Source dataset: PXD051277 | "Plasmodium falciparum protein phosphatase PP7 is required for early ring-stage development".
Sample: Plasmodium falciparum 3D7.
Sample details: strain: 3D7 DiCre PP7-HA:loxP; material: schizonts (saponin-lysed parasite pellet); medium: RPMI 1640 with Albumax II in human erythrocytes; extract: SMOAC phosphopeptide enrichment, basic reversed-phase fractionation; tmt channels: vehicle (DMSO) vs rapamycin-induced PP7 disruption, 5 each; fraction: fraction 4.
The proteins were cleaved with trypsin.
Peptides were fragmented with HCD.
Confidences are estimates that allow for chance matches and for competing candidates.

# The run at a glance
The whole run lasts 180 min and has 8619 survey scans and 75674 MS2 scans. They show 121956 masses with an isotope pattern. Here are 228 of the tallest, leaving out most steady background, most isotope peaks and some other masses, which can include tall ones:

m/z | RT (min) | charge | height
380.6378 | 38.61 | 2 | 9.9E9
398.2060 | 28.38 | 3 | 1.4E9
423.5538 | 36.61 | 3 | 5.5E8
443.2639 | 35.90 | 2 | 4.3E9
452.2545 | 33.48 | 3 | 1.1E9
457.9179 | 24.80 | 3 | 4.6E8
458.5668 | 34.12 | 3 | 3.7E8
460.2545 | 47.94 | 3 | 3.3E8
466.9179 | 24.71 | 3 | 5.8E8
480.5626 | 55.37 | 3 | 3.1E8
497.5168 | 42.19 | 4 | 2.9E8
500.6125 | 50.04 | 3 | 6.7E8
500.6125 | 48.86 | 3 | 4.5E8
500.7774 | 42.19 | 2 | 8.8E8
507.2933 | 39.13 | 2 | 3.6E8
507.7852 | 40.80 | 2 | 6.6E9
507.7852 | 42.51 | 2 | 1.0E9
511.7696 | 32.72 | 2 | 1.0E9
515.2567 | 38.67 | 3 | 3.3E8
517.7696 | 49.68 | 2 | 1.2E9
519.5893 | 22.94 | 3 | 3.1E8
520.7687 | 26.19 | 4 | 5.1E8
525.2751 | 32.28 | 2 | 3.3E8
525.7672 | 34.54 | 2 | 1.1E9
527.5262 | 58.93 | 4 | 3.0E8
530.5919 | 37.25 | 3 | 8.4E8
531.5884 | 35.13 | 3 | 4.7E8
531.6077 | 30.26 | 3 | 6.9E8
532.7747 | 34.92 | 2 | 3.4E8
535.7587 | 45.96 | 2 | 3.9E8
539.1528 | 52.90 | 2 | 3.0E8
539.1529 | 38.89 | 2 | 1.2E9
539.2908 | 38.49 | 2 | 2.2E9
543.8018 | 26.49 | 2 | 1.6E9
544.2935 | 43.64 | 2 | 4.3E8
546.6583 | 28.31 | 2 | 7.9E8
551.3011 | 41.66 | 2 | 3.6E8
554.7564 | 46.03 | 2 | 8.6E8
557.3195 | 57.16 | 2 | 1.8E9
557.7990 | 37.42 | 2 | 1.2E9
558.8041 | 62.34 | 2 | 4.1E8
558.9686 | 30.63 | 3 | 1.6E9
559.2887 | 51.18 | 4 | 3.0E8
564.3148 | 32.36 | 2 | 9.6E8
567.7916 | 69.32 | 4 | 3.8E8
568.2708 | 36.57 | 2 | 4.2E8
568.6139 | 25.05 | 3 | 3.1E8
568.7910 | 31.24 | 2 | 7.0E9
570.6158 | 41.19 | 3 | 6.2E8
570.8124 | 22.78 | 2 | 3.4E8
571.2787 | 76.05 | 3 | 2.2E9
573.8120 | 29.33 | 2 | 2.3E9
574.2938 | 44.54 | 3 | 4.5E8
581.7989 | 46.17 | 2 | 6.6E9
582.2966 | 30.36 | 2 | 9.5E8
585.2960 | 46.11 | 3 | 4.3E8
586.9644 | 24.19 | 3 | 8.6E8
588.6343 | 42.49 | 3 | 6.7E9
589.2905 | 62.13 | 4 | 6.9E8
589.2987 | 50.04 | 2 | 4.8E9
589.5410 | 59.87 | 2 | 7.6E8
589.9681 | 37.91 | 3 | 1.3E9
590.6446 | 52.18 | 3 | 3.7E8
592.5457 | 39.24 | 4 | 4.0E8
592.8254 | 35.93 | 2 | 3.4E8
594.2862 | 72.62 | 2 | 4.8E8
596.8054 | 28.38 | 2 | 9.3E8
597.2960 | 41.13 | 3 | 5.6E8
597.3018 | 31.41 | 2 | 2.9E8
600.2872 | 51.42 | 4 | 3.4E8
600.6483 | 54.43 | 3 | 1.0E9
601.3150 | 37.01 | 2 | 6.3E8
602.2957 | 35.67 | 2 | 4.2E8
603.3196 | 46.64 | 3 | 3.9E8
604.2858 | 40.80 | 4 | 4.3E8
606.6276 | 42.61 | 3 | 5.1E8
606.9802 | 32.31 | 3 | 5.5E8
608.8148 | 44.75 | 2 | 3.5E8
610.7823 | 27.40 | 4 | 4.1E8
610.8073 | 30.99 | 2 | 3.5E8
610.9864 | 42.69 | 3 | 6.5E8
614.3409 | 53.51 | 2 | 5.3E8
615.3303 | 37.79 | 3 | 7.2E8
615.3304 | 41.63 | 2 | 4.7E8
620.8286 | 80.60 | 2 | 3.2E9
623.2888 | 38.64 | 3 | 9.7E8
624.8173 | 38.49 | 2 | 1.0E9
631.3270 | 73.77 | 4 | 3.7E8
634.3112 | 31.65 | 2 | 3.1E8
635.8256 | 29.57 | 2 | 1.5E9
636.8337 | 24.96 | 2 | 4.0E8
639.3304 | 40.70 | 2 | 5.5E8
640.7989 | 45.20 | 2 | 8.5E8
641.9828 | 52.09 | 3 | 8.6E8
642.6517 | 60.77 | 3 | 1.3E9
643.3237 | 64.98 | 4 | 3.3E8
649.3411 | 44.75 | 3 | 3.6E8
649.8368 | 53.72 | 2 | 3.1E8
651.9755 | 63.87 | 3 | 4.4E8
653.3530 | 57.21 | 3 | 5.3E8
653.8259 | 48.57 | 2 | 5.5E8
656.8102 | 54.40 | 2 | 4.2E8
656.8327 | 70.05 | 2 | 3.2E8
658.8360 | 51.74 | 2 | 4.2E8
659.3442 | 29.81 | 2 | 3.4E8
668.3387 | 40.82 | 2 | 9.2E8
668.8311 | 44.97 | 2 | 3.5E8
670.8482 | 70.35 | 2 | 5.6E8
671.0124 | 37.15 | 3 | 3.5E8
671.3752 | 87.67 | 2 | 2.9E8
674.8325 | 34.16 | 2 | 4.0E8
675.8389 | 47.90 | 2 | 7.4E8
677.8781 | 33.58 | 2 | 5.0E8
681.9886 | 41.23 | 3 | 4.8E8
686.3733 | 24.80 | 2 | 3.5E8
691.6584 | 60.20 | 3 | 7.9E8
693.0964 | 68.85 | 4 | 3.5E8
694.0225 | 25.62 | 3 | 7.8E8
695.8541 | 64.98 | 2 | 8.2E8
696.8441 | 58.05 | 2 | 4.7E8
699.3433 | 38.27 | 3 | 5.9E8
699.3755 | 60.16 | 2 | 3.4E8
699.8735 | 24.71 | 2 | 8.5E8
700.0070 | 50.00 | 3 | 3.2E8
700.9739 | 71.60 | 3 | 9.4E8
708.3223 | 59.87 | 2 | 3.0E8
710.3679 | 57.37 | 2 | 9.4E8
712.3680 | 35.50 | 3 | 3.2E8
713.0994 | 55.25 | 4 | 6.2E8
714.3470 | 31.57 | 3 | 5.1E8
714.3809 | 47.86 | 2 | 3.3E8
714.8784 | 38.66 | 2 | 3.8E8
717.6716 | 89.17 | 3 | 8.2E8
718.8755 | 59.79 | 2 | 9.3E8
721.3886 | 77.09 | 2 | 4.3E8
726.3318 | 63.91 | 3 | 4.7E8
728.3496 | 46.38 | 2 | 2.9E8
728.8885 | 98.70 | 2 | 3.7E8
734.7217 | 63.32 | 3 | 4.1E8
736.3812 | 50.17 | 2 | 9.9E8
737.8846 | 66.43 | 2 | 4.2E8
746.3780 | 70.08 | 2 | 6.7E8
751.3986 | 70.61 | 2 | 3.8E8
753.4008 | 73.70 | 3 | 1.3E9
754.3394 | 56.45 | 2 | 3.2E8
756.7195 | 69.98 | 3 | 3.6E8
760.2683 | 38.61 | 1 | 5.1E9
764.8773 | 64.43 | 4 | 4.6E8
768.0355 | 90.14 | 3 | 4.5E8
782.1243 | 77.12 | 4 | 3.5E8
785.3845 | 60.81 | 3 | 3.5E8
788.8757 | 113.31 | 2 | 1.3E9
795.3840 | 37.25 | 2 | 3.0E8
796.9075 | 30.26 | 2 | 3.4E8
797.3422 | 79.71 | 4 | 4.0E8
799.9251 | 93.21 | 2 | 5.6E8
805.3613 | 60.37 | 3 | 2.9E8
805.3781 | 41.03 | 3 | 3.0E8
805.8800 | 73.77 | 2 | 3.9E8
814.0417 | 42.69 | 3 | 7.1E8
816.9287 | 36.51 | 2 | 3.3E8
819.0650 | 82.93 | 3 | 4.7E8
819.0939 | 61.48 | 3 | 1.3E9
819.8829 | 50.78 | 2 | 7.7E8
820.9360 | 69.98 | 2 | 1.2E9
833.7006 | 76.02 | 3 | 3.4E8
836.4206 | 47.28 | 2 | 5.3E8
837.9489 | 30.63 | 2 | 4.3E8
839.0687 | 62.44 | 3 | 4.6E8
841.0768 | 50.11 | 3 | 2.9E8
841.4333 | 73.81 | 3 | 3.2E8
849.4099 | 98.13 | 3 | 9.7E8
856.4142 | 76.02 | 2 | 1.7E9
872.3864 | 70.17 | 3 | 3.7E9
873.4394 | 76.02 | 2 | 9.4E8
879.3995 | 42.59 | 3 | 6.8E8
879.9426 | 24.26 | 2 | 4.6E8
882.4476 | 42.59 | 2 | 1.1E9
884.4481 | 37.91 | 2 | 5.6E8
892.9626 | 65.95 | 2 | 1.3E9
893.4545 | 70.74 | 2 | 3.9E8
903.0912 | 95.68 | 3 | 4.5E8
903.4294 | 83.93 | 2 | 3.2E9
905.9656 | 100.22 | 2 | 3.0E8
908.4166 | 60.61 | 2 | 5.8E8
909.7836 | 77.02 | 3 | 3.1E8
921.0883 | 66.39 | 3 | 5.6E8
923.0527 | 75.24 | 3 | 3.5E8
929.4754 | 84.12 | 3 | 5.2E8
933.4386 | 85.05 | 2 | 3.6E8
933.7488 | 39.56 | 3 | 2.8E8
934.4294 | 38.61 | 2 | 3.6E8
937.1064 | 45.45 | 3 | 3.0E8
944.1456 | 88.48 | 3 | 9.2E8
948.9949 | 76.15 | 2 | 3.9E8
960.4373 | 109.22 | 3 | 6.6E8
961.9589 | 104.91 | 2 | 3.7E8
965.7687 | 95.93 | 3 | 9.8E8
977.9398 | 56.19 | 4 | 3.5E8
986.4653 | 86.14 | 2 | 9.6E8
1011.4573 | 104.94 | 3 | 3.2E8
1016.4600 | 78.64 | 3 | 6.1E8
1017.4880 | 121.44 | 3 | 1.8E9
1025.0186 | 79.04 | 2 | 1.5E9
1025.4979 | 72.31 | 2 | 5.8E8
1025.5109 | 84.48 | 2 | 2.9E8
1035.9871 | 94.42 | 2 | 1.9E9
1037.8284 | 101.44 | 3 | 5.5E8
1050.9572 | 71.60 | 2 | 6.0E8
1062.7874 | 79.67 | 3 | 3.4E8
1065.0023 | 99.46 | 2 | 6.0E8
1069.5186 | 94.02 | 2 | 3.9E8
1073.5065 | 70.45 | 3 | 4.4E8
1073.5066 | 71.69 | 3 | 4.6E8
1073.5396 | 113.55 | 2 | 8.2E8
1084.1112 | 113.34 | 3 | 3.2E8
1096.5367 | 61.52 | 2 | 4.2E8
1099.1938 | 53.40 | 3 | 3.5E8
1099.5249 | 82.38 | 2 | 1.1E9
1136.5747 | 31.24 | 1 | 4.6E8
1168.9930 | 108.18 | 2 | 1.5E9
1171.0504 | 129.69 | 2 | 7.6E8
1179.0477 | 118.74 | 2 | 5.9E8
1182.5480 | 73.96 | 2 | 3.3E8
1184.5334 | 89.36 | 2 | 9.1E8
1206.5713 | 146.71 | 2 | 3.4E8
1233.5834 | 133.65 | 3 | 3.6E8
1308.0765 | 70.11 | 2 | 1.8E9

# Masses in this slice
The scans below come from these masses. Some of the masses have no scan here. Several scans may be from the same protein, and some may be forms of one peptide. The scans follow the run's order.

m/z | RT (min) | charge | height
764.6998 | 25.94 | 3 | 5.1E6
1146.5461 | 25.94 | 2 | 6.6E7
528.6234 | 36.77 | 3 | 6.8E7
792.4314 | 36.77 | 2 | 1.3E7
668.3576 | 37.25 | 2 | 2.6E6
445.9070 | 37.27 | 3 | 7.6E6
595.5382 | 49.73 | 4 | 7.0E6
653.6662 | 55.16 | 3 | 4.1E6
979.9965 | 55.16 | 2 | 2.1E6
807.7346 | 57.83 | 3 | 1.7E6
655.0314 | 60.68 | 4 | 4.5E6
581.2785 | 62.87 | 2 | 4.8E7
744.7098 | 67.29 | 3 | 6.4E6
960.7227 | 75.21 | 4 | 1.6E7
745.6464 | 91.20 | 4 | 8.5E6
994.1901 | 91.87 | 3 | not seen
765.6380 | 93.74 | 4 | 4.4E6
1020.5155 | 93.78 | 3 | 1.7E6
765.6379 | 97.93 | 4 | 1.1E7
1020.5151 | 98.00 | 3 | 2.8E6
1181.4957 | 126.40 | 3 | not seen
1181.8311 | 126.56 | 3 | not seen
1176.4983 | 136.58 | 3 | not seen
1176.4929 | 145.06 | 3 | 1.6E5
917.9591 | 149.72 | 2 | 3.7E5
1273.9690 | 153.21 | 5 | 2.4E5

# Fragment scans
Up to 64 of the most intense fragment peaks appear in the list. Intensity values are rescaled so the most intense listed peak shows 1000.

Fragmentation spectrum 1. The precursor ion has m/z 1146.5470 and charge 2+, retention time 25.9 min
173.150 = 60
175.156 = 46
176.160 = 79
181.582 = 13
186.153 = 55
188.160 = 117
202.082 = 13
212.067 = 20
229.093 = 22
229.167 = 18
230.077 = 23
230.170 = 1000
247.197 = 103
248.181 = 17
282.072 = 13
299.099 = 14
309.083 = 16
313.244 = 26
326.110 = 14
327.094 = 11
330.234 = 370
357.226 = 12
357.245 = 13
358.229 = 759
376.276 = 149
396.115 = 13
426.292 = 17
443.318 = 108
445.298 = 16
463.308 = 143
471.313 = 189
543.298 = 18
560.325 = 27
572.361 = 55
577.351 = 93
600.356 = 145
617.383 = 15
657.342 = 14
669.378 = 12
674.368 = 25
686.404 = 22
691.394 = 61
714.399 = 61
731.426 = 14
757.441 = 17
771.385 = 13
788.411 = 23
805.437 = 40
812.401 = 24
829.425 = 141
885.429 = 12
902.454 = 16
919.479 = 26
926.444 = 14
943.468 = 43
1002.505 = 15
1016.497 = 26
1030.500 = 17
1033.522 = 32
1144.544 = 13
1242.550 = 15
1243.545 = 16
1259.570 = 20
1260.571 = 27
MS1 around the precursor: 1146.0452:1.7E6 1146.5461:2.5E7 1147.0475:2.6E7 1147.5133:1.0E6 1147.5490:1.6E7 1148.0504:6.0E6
First choice: [TMT6plex]-QIENDNSNDNNNNNSK[TMT6plex]
How sure: 0.99
Peak identities: 230.170 tag ion, 358.229 b1+, 330.234 a1+, 471.313 b2+, 376.276 y1+, 600.356 b3+, 463.308 y2+, 829.425 b5+, 443.318 a2+, 577.351 y3+, 714.399 b4+, 691.394 y4+, 572.361 a3+, 943.468 b6+, 805.437 y5+, 1033.522 y7+, 1260.571 b9+ iso1, 560.325 y3-NH3+, 919.479 y6+, 1016.497 y7-NH3+, 674.368 y4-NH3+, 812.401 b5-NH3+, 788.411 y5-NH3+, 230.077 int. ND, 686.404 a4+, 229.093 int. NN, 1259.570 b9+, 1030.500 b7+, 445.298 y2-H2O+, 1243.545 b9-NH3+ iso1, 902.454 y6-NH3+, 1242.550 b9-NH3+, 1002.505 a7+, 926.444 b6-NH3+, 202.082 int. NS, 1144.544 b8+

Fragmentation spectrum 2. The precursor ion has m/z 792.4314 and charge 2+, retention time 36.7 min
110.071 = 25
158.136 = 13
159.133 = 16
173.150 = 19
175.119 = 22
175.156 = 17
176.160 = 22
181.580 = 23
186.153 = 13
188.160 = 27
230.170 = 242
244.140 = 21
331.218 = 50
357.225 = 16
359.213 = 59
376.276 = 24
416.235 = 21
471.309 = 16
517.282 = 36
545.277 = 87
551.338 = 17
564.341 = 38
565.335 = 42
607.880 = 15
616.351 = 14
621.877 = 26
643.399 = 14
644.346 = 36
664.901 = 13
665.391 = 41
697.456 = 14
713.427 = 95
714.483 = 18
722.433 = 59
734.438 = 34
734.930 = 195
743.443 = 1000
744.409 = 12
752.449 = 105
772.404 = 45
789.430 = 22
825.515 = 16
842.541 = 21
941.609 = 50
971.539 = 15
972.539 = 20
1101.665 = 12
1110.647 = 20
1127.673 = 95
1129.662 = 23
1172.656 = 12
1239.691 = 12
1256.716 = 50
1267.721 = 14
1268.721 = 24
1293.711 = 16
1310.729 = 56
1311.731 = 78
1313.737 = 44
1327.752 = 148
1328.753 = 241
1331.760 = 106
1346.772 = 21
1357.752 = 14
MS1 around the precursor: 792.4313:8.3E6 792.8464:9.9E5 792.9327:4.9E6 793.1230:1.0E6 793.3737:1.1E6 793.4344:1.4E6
First choice: [TMT6plex]-EGEVQK[TMT6plex]IS[Phospho]R
How sure: 0.99
Peak identities: 743.443 p-H3PO4++, 230.170 tag ion, 1127.673 y8-H3PO4+, 545.277 b3+, 359.213 b1+, 941.609 y6-H3PO4+, 331.218 a1+, 772.404 b5+, 565.335 b6++, 564.341 y8-H3PO4++, 644.346 b4+, 517.282 a3+, 621.877 b7++, 1129.662 b6+, 175.119 y1+, 416.235 b2+, 244.140 y2-H3PO4+, 842.541 y5-H3PO4+, 714.483 y4-H3PO4+, 471.309 y6-H3PO4++, 357.225 y3-H3PO4+, 616.351 a4+, 1101.665 a6+, 744.409 a5+

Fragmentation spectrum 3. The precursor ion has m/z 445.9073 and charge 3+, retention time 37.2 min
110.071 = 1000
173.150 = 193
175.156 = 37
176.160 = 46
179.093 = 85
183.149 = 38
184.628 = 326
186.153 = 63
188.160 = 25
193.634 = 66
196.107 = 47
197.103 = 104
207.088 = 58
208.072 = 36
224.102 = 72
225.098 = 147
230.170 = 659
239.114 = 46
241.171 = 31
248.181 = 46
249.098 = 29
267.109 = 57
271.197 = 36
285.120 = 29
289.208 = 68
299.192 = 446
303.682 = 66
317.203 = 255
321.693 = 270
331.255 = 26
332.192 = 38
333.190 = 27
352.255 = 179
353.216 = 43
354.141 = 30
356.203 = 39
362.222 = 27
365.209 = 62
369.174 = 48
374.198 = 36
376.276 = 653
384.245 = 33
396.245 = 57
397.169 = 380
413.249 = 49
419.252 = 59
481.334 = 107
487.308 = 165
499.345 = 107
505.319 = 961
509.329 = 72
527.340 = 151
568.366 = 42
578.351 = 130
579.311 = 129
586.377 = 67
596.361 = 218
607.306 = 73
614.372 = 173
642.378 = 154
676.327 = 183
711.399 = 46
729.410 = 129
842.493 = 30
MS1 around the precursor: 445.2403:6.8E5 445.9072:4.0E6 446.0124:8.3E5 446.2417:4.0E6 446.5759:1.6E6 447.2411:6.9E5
First choice: [TMT6plex]-S[Phospho]PLSHEK[TMT6plex]
How sure: 0.99
Peak identities: 110.071 H immonium, 505.319 y2+, 230.170 tag ion, 376.276 y1+, 397.169 b1+, 321.693 y3++, 596.361 b4-H3PO4+, 676.327 b4-H2O+, 487.308 y2-H2O+, 642.378 y3+, 225.098 int. SH, 579.311 a3+, 729.410 y4+, 197.103 int. SH-CO, 607.306 b3+, 509.329 b3-H3PO4+, 365.209 y4++, 207.088 int. SH-H2O, 267.109 int. HE, 396.245 b2-H3PO4+, 413.249 p-H3PO4+++, 369.174 a1+, 239.114 int. HE-CO, 711.399 y4-H2O+, 356.203 y4-H2O++, 354.141 int. SHE, 842.493 y5+, 249.098 int. HE-H2O

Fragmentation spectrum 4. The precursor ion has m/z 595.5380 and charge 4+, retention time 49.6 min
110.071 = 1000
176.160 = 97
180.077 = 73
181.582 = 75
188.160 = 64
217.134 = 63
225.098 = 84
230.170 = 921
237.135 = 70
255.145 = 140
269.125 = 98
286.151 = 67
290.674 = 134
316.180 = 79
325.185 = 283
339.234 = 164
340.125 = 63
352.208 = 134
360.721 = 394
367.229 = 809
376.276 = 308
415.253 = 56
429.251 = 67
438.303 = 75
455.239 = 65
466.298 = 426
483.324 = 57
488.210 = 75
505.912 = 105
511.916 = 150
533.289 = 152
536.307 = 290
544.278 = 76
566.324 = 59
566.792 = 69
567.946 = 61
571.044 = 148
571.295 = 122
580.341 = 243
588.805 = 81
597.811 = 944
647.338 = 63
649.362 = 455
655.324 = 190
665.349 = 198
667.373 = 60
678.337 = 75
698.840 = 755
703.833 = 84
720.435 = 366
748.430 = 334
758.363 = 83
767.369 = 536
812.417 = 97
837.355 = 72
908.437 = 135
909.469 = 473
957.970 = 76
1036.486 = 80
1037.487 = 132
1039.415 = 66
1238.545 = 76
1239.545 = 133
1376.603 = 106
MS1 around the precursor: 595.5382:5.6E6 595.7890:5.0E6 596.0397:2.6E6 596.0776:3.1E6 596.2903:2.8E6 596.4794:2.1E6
First choice: [TMT6plex]-HVNS[Phospho]VHSDERPFEC[Carbamidomethyl]K[TMT6plex]
How sure: 0.95
Peak identities: 110.071 H immonium, 597.811 y7++, 230.170 tag ion, 367.229 b1+, 698.840 y9++, 767.369 y10++, 909.469 y5+, 649.362 b4-H3PO4+, 466.298 b2+, 748.430 b5-H3PO4+, 376.276 y1+, 536.307 y2+, 325.185 b4-H3PO4++, 580.341 b3+, 665.349 y3+, 655.324 y8++, 339.234 a1+, 533.289 y6++, 511.916 y10+++, 571.044 p-H3PO4++++, 908.437 y13-H3PO4++, 290.674 b3++, 571.295 p-H3PO4++++ iso1, 812.417 y4+, 225.098 int. HS, 758.363 y10-H2O++, 588.805 y7-H2O++, 544.278 b8-H3PO4++, 957.970 y14-H3PO4++, 488.210 int. SDER, 438.303 a2+, 237.135 int. VH, 286.151 int. ER, 455.239 y5++, 340.125 int. HSD, 647.338 y3-H2O+

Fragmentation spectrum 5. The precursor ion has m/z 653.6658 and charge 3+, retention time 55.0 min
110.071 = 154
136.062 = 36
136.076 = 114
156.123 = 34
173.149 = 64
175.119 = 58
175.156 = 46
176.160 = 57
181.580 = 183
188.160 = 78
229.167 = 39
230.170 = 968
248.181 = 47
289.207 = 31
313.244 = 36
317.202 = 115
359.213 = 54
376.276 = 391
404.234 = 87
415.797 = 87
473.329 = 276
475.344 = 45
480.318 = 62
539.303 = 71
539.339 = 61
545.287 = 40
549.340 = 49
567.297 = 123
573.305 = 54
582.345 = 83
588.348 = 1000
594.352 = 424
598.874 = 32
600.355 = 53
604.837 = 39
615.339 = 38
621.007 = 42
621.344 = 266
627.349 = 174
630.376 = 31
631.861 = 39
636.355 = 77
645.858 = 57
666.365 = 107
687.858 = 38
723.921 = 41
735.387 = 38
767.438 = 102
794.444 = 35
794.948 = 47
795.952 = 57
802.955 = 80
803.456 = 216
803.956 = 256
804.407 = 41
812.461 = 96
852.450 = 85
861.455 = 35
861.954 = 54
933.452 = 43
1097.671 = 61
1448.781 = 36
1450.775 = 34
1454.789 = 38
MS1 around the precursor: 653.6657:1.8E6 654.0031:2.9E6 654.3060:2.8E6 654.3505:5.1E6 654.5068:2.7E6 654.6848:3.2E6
First choice: [TMT6plex]-SSYVS[Phospho]S[Phospho]EK[TMT6plex]PK[TMT6plex]
How sure: 0.99
Peak identities: 230.170 tag ion, 376.276 y1+, 473.329 y2+, 567.297 b3+, 317.202 b1+, 136.076 Y immonium, 666.365 b4+, 404.234 b2+, 415.797 y3++, 539.303 a3+, 480.318 y4++, 621.007 p-H3PO4+++, 735.387 b5-H3PO4+, 289.207 a1+

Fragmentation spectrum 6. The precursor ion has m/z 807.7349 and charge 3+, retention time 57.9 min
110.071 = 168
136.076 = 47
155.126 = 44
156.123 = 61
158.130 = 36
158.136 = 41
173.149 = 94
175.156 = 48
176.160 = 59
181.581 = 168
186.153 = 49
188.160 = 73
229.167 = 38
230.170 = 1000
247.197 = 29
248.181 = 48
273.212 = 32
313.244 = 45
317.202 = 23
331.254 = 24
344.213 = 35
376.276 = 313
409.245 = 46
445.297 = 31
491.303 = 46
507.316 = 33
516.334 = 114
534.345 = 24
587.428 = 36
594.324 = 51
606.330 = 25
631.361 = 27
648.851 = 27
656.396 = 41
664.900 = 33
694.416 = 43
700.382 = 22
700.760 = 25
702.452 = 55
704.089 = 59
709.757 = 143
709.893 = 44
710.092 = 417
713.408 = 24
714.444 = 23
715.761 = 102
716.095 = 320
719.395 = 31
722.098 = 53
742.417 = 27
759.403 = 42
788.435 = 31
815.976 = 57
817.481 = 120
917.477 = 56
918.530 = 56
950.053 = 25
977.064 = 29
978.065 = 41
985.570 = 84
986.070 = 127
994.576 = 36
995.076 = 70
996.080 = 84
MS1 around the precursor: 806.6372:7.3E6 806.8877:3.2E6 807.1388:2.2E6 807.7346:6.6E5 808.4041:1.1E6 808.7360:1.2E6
First choice: [TMT6plex]-K[TMT6plex]DDIS[Phospho]AK[TMT6plex]S[Phospho]DAS[Phospho]K[TMT6plex]
How sure: 0.85
Other contenders: something unlisted - 0.15
Peak identities: 230.170 tag ion, 376.276 y1+, 817.481 b3+, 516.334 y3-H3PO4+, 702.452 b2+, 409.245 b3++, 587.428 b1+, 445.297 y2-H3PO4+, 631.361 y4-H3PO4+, 714.444 b7-H3PO4++

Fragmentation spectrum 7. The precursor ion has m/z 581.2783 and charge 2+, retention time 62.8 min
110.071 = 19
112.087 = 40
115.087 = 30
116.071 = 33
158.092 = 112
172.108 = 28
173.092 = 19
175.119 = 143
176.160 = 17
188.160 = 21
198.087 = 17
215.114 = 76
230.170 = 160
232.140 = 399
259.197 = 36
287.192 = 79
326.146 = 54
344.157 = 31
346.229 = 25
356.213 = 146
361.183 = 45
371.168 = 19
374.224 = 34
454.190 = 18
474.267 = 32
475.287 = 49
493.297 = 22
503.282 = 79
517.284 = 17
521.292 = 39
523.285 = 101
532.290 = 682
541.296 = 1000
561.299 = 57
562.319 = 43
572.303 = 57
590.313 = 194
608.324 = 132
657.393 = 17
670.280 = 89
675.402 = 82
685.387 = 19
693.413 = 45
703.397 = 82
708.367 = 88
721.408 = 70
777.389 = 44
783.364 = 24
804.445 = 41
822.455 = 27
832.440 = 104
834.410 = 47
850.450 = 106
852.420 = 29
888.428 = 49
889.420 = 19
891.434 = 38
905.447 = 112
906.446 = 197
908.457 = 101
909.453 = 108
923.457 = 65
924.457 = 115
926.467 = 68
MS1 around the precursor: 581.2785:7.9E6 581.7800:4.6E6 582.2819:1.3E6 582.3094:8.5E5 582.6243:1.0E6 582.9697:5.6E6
First choice: [TMT6plex]-GS[Phospho]FSIEGR
How sure: 0.99
Peak identities: 532.290 p-H3PO4++, 232.140 y2+, 590.313 b4-H3PO4+, 230.170 tag ion, 356.213 b2-H3PO4+, 175.119 y1+, 158.092 y1-NH3+, 832.440 b6-H3PO4+, 670.280 b4-H2O+, 708.367 y6+, 703.397 b5-H3PO4+, 287.192 b1+, 503.282 b3-H3PO4+, 215.114 y2-NH3+, 561.299 y5+, 361.183 y3+, 777.389 y7-H3PO4+, 112.087 R-NH3 immonium, 259.197 a1+, 474.267 y4+, 344.157 y3-NH3+, 783.364 b5-H2O+, 454.190 b2+

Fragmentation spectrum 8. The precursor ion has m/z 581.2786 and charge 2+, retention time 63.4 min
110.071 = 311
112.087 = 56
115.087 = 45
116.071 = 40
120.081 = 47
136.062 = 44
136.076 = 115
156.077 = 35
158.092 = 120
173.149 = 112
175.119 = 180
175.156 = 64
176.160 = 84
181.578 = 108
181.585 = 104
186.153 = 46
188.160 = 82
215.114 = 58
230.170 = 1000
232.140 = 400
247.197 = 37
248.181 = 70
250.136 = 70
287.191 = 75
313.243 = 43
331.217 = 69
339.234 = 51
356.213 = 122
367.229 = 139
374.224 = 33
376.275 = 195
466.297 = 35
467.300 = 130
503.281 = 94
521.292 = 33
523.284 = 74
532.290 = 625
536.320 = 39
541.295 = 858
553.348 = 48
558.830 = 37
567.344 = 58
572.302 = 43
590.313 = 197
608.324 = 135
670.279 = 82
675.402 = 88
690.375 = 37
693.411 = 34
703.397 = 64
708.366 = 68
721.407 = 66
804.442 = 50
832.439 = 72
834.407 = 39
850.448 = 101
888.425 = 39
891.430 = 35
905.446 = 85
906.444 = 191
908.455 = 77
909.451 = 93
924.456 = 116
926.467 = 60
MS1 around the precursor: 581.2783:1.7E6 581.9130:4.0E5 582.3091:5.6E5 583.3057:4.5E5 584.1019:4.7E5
The same precursor as scan 7. Recurring here: that scan's b1+, y1+, y2+ and y6+.
First choice: [TMT6plex]-GS[Phospho]FSIEGR
How sure: 0.90
Other contenders: [TMT6plex]-GSFS[Phospho]IEGR - 0.10
Peak identities for the leading candidate: 230.170 tag ion, 532.290 p-H3PO4++, 232.140 y2+, 590.313 b4-H3PO4+, 175.119 y1+, 356.213 b2-H3PO4+, 158.092 y1-NH3+, 503.281 b3-H3PO4+, 670.279 b4-H2O+, 287.191 b1+, 832.439 b6-H3PO4+, 708.366 y6+, 703.397 b5-H3PO4+, 215.114 y2-NH3+, 112.087 R-NH3 immonium, 120.081 F immonium

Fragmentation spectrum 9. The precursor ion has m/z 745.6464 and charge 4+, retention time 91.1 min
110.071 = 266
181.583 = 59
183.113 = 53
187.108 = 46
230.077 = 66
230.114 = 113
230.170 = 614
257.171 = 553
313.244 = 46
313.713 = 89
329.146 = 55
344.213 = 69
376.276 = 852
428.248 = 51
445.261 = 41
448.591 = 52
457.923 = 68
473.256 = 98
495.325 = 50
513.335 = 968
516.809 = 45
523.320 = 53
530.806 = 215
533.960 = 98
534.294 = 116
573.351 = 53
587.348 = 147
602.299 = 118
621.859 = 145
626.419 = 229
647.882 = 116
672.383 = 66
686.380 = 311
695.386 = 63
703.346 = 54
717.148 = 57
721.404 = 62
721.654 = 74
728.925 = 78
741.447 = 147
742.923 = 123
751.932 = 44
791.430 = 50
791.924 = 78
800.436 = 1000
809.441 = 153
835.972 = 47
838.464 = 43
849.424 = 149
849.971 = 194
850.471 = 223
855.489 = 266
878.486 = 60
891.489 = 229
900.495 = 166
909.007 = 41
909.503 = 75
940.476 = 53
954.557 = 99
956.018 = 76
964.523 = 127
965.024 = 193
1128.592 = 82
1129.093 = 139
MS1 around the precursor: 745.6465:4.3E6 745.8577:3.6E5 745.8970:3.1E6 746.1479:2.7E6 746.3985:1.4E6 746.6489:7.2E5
First choice: [TMT6plex]-NEETK[TMT6plex]LS[Phospho]EIDVTQVNDIHK[TMT6plex]
How sure: 0.99
Peak identities: 800.436 b10-H3PO4++, 513.335 y2+, 376.276 y1+, 230.170 tag ion, 257.171 y2++, 686.380 b8-H3PO4++, 855.489 y5+, 110.071 H immonium, 626.419 y3+, 850.471 b11-H3PO4++ iso1, 530.806 b5++, 849.971 b11-H3PO4++, 965.024 b13-H3PO4++ iso1, 900.495 b12-H3PO4++, 849.424 b10++, 741.447 y4+, 587.348 b6++, 621.859 b7-H3PO4++, 1129.093 b16-H3PO4++ iso1, 964.523 b13-H3PO4++, 742.923 b9-H3PO4++, 602.299 b3+, 230.114 int. TQ, 954.557 y6+, 473.256 b2+, 313.713 y3++, 1128.592 b16-H3PO4++, 344.213 b1+, 230.077 int. ND, 329.146 int. VND, 703.346 b4+, 940.476 b12-H2O++, 428.248 y5++, 495.325 y2-H2O+, 838.464 y5-NH3+, 445.261 a2+

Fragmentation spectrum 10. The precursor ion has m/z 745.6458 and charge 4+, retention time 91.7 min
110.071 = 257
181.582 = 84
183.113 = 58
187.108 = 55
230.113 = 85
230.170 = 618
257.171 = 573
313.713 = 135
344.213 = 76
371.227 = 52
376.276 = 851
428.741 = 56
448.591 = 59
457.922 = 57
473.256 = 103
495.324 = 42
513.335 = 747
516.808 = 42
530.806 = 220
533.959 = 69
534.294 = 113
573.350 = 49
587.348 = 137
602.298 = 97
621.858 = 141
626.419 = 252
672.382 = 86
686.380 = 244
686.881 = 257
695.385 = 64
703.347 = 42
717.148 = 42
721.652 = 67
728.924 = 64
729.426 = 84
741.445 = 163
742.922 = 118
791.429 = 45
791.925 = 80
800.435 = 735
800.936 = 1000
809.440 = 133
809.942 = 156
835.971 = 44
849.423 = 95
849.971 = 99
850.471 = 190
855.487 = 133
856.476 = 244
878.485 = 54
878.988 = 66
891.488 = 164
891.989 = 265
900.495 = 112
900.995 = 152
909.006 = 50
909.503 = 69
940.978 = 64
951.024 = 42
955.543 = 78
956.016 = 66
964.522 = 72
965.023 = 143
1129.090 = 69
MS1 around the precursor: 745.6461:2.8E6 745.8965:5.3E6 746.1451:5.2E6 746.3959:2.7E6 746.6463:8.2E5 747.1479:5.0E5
The same precursor as scan 9. Shared peaks include scan 9's b10++, y1+, y2+, y2++, y3+, y3++, y4+ and y5+.
First choice: [TMT6plex]-NEETK[TMT6plex]LS[Phospho]EIDVTQVNDIHK[TMT6plex]
How sure: 0.99
Peak identities: 800.936 b10-H3PO4++ iso1, 376.276 y1+, 513.335 y2+, 800.435 b10-H3PO4++, 230.170 tag ion, 257.171 y2++, 110.071 H immonium, 686.881 b8-H3PO4++ iso1, 626.419 y3+, 686.380 b8-H3PO4++, 530.806 b5++, 850.471 b11-H3PO4++ iso1, 741.445 y4+, 900.995 b12-H3PO4++ iso1, 965.023 b13-H3PO4++ iso1, 621.858 b7-H3PO4++, 587.348 b6++, 313.713 y3++, 855.487 y5+, 742.922 b9-H3PO4++, 900.495 b12-H3PO4++, 473.256 b2+, 849.971 b11-H3PO4++, 602.298 b3+, 849.423 b10++, 230.113 int. TQ, 344.213 b1+, 964.522 b13-H3PO4++, 371.227 y4++, 703.347 b4+, 495.324 y2-H2O+

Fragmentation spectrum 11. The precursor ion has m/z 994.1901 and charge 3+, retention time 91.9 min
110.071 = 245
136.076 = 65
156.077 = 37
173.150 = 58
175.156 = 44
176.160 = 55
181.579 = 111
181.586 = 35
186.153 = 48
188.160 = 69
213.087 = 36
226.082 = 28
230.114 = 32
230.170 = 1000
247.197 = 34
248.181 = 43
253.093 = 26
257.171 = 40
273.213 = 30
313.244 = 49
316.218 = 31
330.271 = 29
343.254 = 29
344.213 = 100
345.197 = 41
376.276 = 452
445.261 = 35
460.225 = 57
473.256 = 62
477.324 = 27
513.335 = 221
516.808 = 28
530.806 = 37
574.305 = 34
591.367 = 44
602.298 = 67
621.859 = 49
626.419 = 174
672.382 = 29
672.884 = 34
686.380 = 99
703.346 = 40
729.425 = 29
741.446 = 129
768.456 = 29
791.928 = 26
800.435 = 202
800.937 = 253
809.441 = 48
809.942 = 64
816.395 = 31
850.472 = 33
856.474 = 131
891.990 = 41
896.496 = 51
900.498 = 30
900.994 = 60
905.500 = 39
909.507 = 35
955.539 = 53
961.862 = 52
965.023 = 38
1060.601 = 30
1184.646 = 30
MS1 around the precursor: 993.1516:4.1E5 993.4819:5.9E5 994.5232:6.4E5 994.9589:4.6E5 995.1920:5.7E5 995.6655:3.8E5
Against scan 9, this peptide measures about 0.99 Da heavier. The peaks in common include scan 9's b3+, b4+, b5++, y1+, y2+, y2++, y3+ and y4+. Shifted by that mass: scan 9's y5+ to 856.474, y6+ to 955.539.
First choice: [TMT6plex]-NEETK[TMT6plex]LSEIDVT[Phospho]QVN[Deamidated]DIHK[TMT6plex]
How sure: 0.75
Other contenders: [TMT6plex]-NEETK[TMT6plex]LS[Phospho]EIDVTQVNDIHK[TMT6plex] isolated at M+1 - 0.15
Peak identities for the leading candidate: 230.170 tag ion, 376.276 y1+, 800.937 b10-H2O++ iso1, 110.071 H immonium, 513.335 y2+, 800.435 b10-H2O++, 626.419 y3+, 856.474 y5+, 741.446 y4+, 344.213 b1+, 686.380 b8-H2O++, 602.298 b3+, 809.942 b10++ iso1, 473.256 b2+, 900.994 b12-H3PO4++ iso1, 955.539 y6+, 621.859 b7-H2O++, 809.441 b10++, 703.346 b4+, 257.171 y2++, 530.806 b5++, 445.261 a2+, 574.305 a3+, 316.218 a1+, 900.498 b12-H3PO4++, 1060.601 b5+

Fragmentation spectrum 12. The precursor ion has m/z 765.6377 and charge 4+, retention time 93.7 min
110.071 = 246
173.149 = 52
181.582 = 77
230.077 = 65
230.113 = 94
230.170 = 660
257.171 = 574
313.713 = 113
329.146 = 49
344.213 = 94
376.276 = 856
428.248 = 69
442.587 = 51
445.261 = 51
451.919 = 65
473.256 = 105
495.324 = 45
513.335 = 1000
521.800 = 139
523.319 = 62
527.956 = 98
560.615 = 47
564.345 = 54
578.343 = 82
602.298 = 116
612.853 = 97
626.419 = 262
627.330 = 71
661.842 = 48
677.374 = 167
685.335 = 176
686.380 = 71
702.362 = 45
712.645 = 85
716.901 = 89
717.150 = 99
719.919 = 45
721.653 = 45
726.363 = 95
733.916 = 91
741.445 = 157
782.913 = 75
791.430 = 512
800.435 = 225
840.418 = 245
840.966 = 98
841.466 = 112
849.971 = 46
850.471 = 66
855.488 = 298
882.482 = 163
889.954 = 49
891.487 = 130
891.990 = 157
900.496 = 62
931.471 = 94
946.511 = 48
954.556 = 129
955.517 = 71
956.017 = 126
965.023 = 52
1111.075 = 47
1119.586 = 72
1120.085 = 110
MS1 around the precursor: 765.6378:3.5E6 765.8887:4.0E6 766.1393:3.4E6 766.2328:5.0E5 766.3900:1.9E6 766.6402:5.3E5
Relative to scan 9, the neutral mass is about 79.97 Da heavier. Recurring here: that scan's y2+, y2++, y3+, y3++, y4+, y5+, y5++ and y6+. Shifted by that mass, divided by the ion's charge: scan 9's b6++ to 627.330.
First choice: [TMT6plex]-NEET[Phospho]K[TMT6plex]LS[Phospho]EIDVTQVNDIHK[TMT6plex]
How sure: 0.95
Peak identities: 513.335 y2+, 376.276 y1+, 230.170 tag ion, 257.171 y2++, 855.488 y5+, 626.419 y3+, 110.071 H immonium, 840.418 b10-H3PO4++, 685.335 b4-H3PO4+, 741.445 y4+, 521.800 b5-H3PO4++, 954.556 y6+, 602.298 b3+, 313.713 y3++, 473.256 b2+, 726.363 b8-H3PO4++, 230.113 int. TQ, 344.213 b1+, 578.343 b6-H3PO4++, 627.330 b6++, 428.248 y5++, 230.077 int. ND, 445.261 a2+, 889.954 b11-H3PO4++, 329.146 int. VND, 661.842 b7-H3PO4++, 495.324 y2-H2O+

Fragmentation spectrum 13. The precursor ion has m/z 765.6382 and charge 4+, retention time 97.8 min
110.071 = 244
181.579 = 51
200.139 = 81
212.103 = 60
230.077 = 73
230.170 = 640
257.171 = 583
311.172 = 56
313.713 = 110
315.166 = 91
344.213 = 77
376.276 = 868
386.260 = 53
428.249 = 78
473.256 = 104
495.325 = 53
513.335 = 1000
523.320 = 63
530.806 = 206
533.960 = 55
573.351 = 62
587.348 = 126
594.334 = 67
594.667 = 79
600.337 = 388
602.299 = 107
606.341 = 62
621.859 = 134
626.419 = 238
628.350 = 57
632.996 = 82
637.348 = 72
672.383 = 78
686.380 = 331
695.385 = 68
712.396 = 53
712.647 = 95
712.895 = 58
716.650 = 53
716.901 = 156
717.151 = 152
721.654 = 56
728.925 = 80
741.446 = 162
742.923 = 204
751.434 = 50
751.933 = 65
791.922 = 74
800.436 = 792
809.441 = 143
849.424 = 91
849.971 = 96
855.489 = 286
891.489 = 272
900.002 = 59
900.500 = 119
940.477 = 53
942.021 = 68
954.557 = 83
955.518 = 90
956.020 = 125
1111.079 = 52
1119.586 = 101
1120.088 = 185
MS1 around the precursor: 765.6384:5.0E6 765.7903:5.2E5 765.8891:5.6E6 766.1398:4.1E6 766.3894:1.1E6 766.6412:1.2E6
The same precursor as scan 12, but 4 min later. A modification may sit on another residue here, which would move the fragments between the two sites. Shared peaks include scan 12's y2+, y2++, y3+, y3++, y4+, y5+, y5++ and y6+.
First choice: [TMT6plex]-NEETK[TMT6plex]LS[Phospho]EIDVT[Phospho]QVNDIHK[TMT6plex]
How sure: 0.99
Peak identities: 513.335 y2+, 376.276 y1+, 800.436 b10-H3PO4++, 230.170 tag ion, 257.171 y2++, 686.380 b8-H3PO4++, 855.489 y5+, 110.071 H immonium, 626.419 y3+, 530.806 b5++, 742.923 b9-H3PO4++, 741.446 y4+, 621.859 b7-H3PO4++, 587.348 b6++, 313.713 y3++, 602.299 b3+, 473.256 b2+, 849.971 b11-H3PO4++, 849.424 b10++, 954.557 y6+, 428.249 y5++, 344.213 b1+, 230.077 int. ND, 495.325 y2-H2O+, 940.477 b12-H3PO4++

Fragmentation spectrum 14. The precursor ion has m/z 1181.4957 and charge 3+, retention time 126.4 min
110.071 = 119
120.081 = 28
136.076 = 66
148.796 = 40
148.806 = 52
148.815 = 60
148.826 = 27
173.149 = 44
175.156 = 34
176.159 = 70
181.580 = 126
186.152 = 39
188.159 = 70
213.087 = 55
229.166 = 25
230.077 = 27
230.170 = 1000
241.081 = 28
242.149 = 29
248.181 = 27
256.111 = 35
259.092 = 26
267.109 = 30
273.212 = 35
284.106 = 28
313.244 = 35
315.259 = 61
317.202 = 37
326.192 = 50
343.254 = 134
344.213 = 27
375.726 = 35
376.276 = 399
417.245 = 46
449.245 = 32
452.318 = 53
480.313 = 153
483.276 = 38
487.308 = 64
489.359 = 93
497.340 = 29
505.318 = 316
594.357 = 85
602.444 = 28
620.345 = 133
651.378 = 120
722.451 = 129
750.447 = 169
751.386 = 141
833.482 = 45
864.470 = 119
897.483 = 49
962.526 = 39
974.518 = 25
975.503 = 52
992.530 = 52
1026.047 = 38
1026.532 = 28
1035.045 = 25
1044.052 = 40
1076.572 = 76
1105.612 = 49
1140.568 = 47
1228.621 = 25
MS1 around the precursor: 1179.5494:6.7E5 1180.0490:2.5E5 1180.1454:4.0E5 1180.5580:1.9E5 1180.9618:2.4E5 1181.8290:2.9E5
First choice: [TMT6plex]-LHNGVM[Oxidation]ENS[Phospho]T[Phospho]MNDDDNNMLQLMDEK[TMT6plex]
How sure: 0.99
Peak identities: 230.170 tag ion, 376.276 y1+, 505.318 y2+, 750.447 b5+, 480.313 b2+, 751.386 y4+, 343.254 b1+, 620.345 y3+, 722.451 a5+, 651.378 b4+, 110.071 H immonium, 864.470 y5+, 594.357 b3+, 1076.572 b8-CH4SO+, 487.308 y2-H2O+, 315.259 a1+, 452.318 a2+, 975.503 y6-NH3+, 992.530 y6+, 326.192 b4++, 1105.612 y7+, 897.483 b6+, 1140.568 b8+, 833.482 b6-CH4SO+, 962.526 b7-CH4SO+, 375.726 b5++, 449.245 b6++, 242.149 int. LQ, 1026.532 b7+, 230.077 int. ND, 974.518 y6-H2O+

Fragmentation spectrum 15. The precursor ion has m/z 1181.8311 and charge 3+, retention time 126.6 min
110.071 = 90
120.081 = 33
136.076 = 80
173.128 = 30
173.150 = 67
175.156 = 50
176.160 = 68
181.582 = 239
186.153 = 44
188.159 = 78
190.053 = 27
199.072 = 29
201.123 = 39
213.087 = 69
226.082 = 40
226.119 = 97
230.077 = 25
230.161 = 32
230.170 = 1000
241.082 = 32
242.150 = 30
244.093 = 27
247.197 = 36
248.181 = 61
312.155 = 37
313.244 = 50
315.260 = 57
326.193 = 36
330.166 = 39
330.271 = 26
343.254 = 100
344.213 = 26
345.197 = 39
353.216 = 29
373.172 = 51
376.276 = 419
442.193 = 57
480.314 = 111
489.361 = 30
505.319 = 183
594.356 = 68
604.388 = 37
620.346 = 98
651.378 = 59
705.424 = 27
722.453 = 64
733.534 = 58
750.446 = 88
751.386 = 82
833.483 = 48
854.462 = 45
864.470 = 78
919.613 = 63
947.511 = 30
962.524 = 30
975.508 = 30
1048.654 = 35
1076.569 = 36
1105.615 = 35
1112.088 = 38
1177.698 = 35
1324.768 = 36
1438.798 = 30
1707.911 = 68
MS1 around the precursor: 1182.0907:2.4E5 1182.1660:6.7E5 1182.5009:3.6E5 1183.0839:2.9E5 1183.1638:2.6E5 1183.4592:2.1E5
First choice: [TMT6plex]-LHNGVMENS[Phospho]T[Phospho]M[Oxidation]NDDDNNMLQLMDEK[TMT6plex] isolated at M+1
How sure: 0.30
Other contenders: [TMT6plex]-LHNGVM[Oxidation]ENS[Phospho]T[Phospho]MNDDDNNMLQLMDEK[TMT6plex] isolated at M+1 - 0.30; [TMT6plex]-LHNGVMENS[Phospho]T[Phospho]MNDDDNNM[Oxidation]LQLMDEK[TMT6plex] isolated at M+1 - 0.30
Peak identities for the leading candidate: 230.170 tag ion, 376.276 y1+, 505.319 y2+, 480.314 b2+, 343.254 b1+, 620.346 y3+, 110.071 H immonium, 750.446 b5+, 751.386 y4+, 864.470 y5+, 594.356 b3+, 722.453 a5+, 651.378 b4+, 315.260 a1+, 326.193 b4++, 1105.615 y7+, 975.508 y6-NH3+

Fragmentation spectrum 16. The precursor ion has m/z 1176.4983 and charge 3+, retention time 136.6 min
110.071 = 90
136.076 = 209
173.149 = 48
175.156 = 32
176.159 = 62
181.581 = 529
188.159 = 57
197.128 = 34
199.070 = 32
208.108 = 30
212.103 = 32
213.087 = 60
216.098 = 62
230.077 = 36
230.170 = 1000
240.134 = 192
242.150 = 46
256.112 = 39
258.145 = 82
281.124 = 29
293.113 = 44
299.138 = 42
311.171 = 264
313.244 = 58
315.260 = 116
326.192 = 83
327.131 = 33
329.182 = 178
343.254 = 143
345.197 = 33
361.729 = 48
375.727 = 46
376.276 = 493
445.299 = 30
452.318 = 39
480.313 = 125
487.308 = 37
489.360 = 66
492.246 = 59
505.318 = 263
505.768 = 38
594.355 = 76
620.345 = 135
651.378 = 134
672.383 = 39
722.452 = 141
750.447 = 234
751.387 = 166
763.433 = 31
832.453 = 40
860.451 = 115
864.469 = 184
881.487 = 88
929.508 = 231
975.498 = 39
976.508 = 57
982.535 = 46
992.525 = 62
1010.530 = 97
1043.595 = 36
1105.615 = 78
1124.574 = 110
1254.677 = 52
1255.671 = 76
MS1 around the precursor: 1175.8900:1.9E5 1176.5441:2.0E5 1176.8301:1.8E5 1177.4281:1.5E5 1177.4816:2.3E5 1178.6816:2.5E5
First choice: [TMT6plex]-LHNGVMENS[Phospho]T[Phospho]MNDDDNNMLQLMDEK[TMT6plex] isolated at M+1
How sure: 0.95
Peak identities: 230.170 tag ion, 376.276 y1+, 505.318 y2+, 750.447 b5+, 864.469 y5+, 751.387 y4+, 343.254 b1+, 722.452 a5+, 620.345 y3+, 651.378 b4+, 480.313 b2+, 315.260 a1+, 1124.574 b8+, 1010.530 b7+, 110.071 H immonium, 881.487 b6+, 326.192 b4++, 1105.615 y7+, 594.355 b3+, 992.525 y6+, 976.508 y6-NH3+ iso1, 375.727 b5++, 982.535 a7+, 975.498 y6-NH3+, 452.318 a2+, 505.768 b7++, 487.308 y2-H2O+

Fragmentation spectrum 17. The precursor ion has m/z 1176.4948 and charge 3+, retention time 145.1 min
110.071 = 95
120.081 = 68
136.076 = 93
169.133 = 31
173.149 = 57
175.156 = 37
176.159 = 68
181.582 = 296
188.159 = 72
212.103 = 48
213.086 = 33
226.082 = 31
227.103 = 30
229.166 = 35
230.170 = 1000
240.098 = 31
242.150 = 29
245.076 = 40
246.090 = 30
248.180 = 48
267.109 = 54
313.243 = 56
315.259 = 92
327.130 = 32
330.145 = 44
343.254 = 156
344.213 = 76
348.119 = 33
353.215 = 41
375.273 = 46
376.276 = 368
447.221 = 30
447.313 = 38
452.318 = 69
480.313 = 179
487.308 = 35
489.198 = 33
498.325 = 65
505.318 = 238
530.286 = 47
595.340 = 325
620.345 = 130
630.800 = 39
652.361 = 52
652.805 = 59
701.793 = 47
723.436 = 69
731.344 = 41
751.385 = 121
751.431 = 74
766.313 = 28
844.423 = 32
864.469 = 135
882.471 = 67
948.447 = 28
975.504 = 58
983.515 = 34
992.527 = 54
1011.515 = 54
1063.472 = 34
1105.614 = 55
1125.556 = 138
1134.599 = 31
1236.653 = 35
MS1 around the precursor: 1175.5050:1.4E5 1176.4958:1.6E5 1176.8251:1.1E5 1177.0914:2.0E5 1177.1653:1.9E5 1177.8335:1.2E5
Compared with scan 14, the neutral mass is about 15.00 Da lighter. Recurring here: that scan's b2+, y1+, y2+, y3+, y4+, y5+, y6+ and y7+. Shifted by that mass: that scan's b6+ to 882.471, b7+ to 1011.515, b8+ to 1125.556.
First choice: [TMT6plex]-LHN[Deamidated]GVMENS[Phospho]T[Phospho]MNDDDNNMLQLMDEK[TMT6plex]
How sure: 0.90
Peak identities: 230.170 tag ion, 376.276 y1+, 595.340 b3+, 505.318 y2+, 480.313 b2+, 343.254 b1+, 1125.556 b8+, 864.469 y5+, 620.345 y3+, 751.385 y4+, 110.071 H immonium, 315.259 a1+, 751.431 b5+, 723.436 a5+, 452.318 a2+, 882.471 b6+, 975.504 y6-NH3+, 1105.614 y7+, 1011.515 b7+, 992.527 y6+, 652.361 b4+, 245.076 int. DE, 1236.653 y8+, 487.308 y2-H2O+, 983.515 a7+, 489.198 int. LMDE, 246.090 int. MN, 242.150 int. LQ

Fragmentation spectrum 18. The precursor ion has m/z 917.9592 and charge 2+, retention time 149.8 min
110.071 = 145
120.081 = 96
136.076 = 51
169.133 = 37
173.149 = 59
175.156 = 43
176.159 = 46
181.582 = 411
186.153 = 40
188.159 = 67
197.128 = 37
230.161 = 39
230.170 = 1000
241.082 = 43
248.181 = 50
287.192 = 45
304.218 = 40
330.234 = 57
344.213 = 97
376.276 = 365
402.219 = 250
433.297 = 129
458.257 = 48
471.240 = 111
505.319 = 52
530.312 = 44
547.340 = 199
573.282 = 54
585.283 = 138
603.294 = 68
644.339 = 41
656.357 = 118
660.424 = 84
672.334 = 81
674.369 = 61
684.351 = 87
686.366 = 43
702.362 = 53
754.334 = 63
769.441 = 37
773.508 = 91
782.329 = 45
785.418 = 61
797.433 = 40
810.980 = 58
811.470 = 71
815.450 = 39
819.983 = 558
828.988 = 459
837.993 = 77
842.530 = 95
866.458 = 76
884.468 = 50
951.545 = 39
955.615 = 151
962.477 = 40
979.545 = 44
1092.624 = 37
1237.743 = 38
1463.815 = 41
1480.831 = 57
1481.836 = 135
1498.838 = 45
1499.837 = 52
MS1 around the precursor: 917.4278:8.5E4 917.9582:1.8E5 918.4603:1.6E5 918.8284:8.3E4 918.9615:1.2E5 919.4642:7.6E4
First choice: [TMT6plex]-GDS[Phospho]NVLS[Phospho]LINGK[TMT6plex]
How sure: 0.99
Peak identities: 230.170 tag ion, 376.276 y1+, 402.219 b2+, 547.340 y3+, 955.615 y7-H3PO4+, 585.283 b4-H3PO4+, 433.297 y2+, 471.240 b3-H3PO4+, 842.530 y6-H3PO4+, 773.508 y5+, 684.351 b5-H3PO4+, 660.424 y4+, 754.334 a5+, 287.192 b1+, 782.329 b5+, 530.312 y3-NH3+, 797.433 b6-H3PO4+

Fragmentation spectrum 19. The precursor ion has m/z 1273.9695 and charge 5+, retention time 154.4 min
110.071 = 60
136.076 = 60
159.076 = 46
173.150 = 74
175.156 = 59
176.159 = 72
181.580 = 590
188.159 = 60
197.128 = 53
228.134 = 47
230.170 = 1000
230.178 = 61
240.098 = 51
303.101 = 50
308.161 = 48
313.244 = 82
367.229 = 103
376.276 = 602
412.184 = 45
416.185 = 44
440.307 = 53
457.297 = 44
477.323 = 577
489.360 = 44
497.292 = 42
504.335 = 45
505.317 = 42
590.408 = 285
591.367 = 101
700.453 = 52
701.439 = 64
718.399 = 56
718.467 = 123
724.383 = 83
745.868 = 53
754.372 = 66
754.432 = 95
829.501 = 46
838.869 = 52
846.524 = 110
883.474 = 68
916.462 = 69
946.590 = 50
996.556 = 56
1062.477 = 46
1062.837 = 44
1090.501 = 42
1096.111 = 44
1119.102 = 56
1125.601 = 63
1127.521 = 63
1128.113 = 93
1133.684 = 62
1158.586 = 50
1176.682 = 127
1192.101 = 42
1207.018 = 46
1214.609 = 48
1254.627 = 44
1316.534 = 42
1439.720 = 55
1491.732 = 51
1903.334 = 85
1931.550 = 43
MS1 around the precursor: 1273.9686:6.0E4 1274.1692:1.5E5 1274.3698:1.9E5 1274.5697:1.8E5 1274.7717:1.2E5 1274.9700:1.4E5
First choice: no reliable match

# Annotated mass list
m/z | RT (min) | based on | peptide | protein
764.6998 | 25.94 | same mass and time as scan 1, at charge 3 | [TMT6plex]-QIENDNSNDNNNNNSK[TMT6plex] | Telomere repeat-binding zinc finger protein (Q7KQK4)
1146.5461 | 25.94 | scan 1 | [TMT6plex]-QIENDNSNDNNNNNSK[TMT6plex] | Telomere repeat-binding zinc finger protein (Q7KQK4)
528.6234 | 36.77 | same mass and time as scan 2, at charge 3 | [TMT6plex]-EGEVQK[TMT6plex]IS[Phospho]R | Telomere repeat-binding zinc finger protein (Q7KQK4)
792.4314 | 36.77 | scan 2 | [TMT6plex]-EGEVQK[TMT6plex]IS[Phospho]R | Telomere repeat-binding zinc finger protein (Q7KQK4)
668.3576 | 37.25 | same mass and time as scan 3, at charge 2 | [TMT6plex]-S[Phospho]PLSHEK[TMT6plex] | Telomere repeat-binding zinc finger protein (Q7KQK4)
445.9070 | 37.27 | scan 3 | [TMT6plex]-S[Phospho]PLSHEK[TMT6plex] | Telomere repeat-binding zinc finger protein (Q7KQK4)
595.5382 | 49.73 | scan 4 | [TMT6plex]-HVNS[Phospho]VHSDERPFEC[Carbamidomethyl]K[TMT6plex] | Telomere repeat-binding zinc finger protein (Q7KQK4)
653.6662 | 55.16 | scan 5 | [TMT6plex]-SSYVS[Phospho]S[Phospho]EK[TMT6plex]PK[TMT6plex] | Telomere repeat-binding zinc finger protein (Q7KQK4)
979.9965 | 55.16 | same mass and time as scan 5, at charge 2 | [TMT6plex]-SSYVS[Phospho]S[Phospho]EK[TMT6plex]PK[TMT6plex] | Telomere repeat-binding zinc finger protein (Q7KQK4)
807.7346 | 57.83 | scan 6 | [TMT6plex]-K[TMT6plex]DDIS[Phospho]AK[TMT6plex]S[Phospho]DAS[Phospho]K[TMT6plex] | Telomere repeat-binding zinc finger protein (Q7KQK4)
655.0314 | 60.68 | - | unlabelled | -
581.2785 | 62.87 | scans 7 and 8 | [TMT6plex]-GS[Phospho]FSIEGR | Telomere repeat-binding zinc finger protein (Q7KQK4)
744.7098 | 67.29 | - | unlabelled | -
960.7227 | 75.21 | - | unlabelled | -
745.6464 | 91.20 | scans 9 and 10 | [TMT6plex]-NEETK[TMT6plex]LS[Phospho]EIDVTQVNDIHK[TMT6plex] | Telomere repeat-binding zinc finger protein (Q7KQK4)
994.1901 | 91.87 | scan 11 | [TMT6plex]-NEETK[TMT6plex]LSEIDVT[Phospho]QVN[Deamidated]DIHK[TMT6plex] (modification uncertain) | Telomere repeat-binding zinc finger protein (Q7KQK4)
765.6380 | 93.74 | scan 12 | [TMT6plex]-NEET[Phospho]K[TMT6plex]LS[Phospho]EIDVTQVNDIHK[TMT6plex] | Telomere repeat-binding zinc finger protein (Q7KQK4)
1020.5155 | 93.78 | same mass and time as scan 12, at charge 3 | [TMT6plex]-NEET[Phospho]K[TMT6plex]LS[Phospho]EIDVTQVNDIHK[TMT6plex] | Telomere repeat-binding zinc finger protein (Q7KQK4)
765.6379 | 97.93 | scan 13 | [TMT6plex]-NEETK[TMT6plex]LS[Phospho]EIDVT[Phospho]QVNDIHK[TMT6plex] | Telomere repeat-binding zinc finger protein (Q7KQK4)
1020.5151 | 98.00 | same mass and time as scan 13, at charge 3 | [TMT6plex]-NEETK[TMT6plex]LS[Phospho]EIDVT[Phospho]QVNDIHK[TMT6plex] | Telomere repeat-binding zinc finger protein (Q7KQK4)
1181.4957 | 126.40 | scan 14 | [TMT6plex]-LHNGVM[Oxidation]ENS[Phospho]T[Phospho]MNDDDNNMLQLMDEK[TMT6plex] | Telomere repeat-binding zinc finger protein (Q7KQK4)
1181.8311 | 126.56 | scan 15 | [TMT6plex]-LHNGVMENS[Phospho]T[Phospho]M[Oxidation]NDDDNNMLQLMDEK[TMT6plex] isolated at M+1 (site uncertain) | Telomere repeat-binding zinc finger protein (Q7KQK4)
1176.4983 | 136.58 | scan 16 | [TMT6plex]-LHNGVMENS[Phospho]T[Phospho]MNDDDNNMLQLMDEK[TMT6plex] isolated at M+1 | Telomere repeat-binding zinc finger protein (Q7KQK4)
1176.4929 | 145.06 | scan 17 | [TMT6plex]-LHN[Deamidated]GVMENS[Phospho]T[Phospho]MNDDDNNMLQLMDEK[TMT6plex] | Telomere repeat-binding zinc finger protein (Q7KQK4)
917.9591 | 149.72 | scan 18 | [TMT6plex]-GDS[Phospho]NVLS[Phospho]LINGK[TMT6plex] | Telomere repeat-binding zinc finger protein (Q7KQK4)
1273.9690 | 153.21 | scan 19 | unlabelled | -

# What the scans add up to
- Scans 1, 2, 3, 4, 5, 6, 7, 8, 9, 10, 11, 12, 13, 14, 15, 16, 17 and 18: 10 peptides of Telomere repeat-binding zinc finger protein (PF3D7_1209300, Q7KQK4). These scans cover residues 455-461, 723-732, 825-836, 954-972, 1056-1070, 1140-1151, 1163-1178, 1188-1212, 1219-1227 and 1229-1236 of its 1461 residues.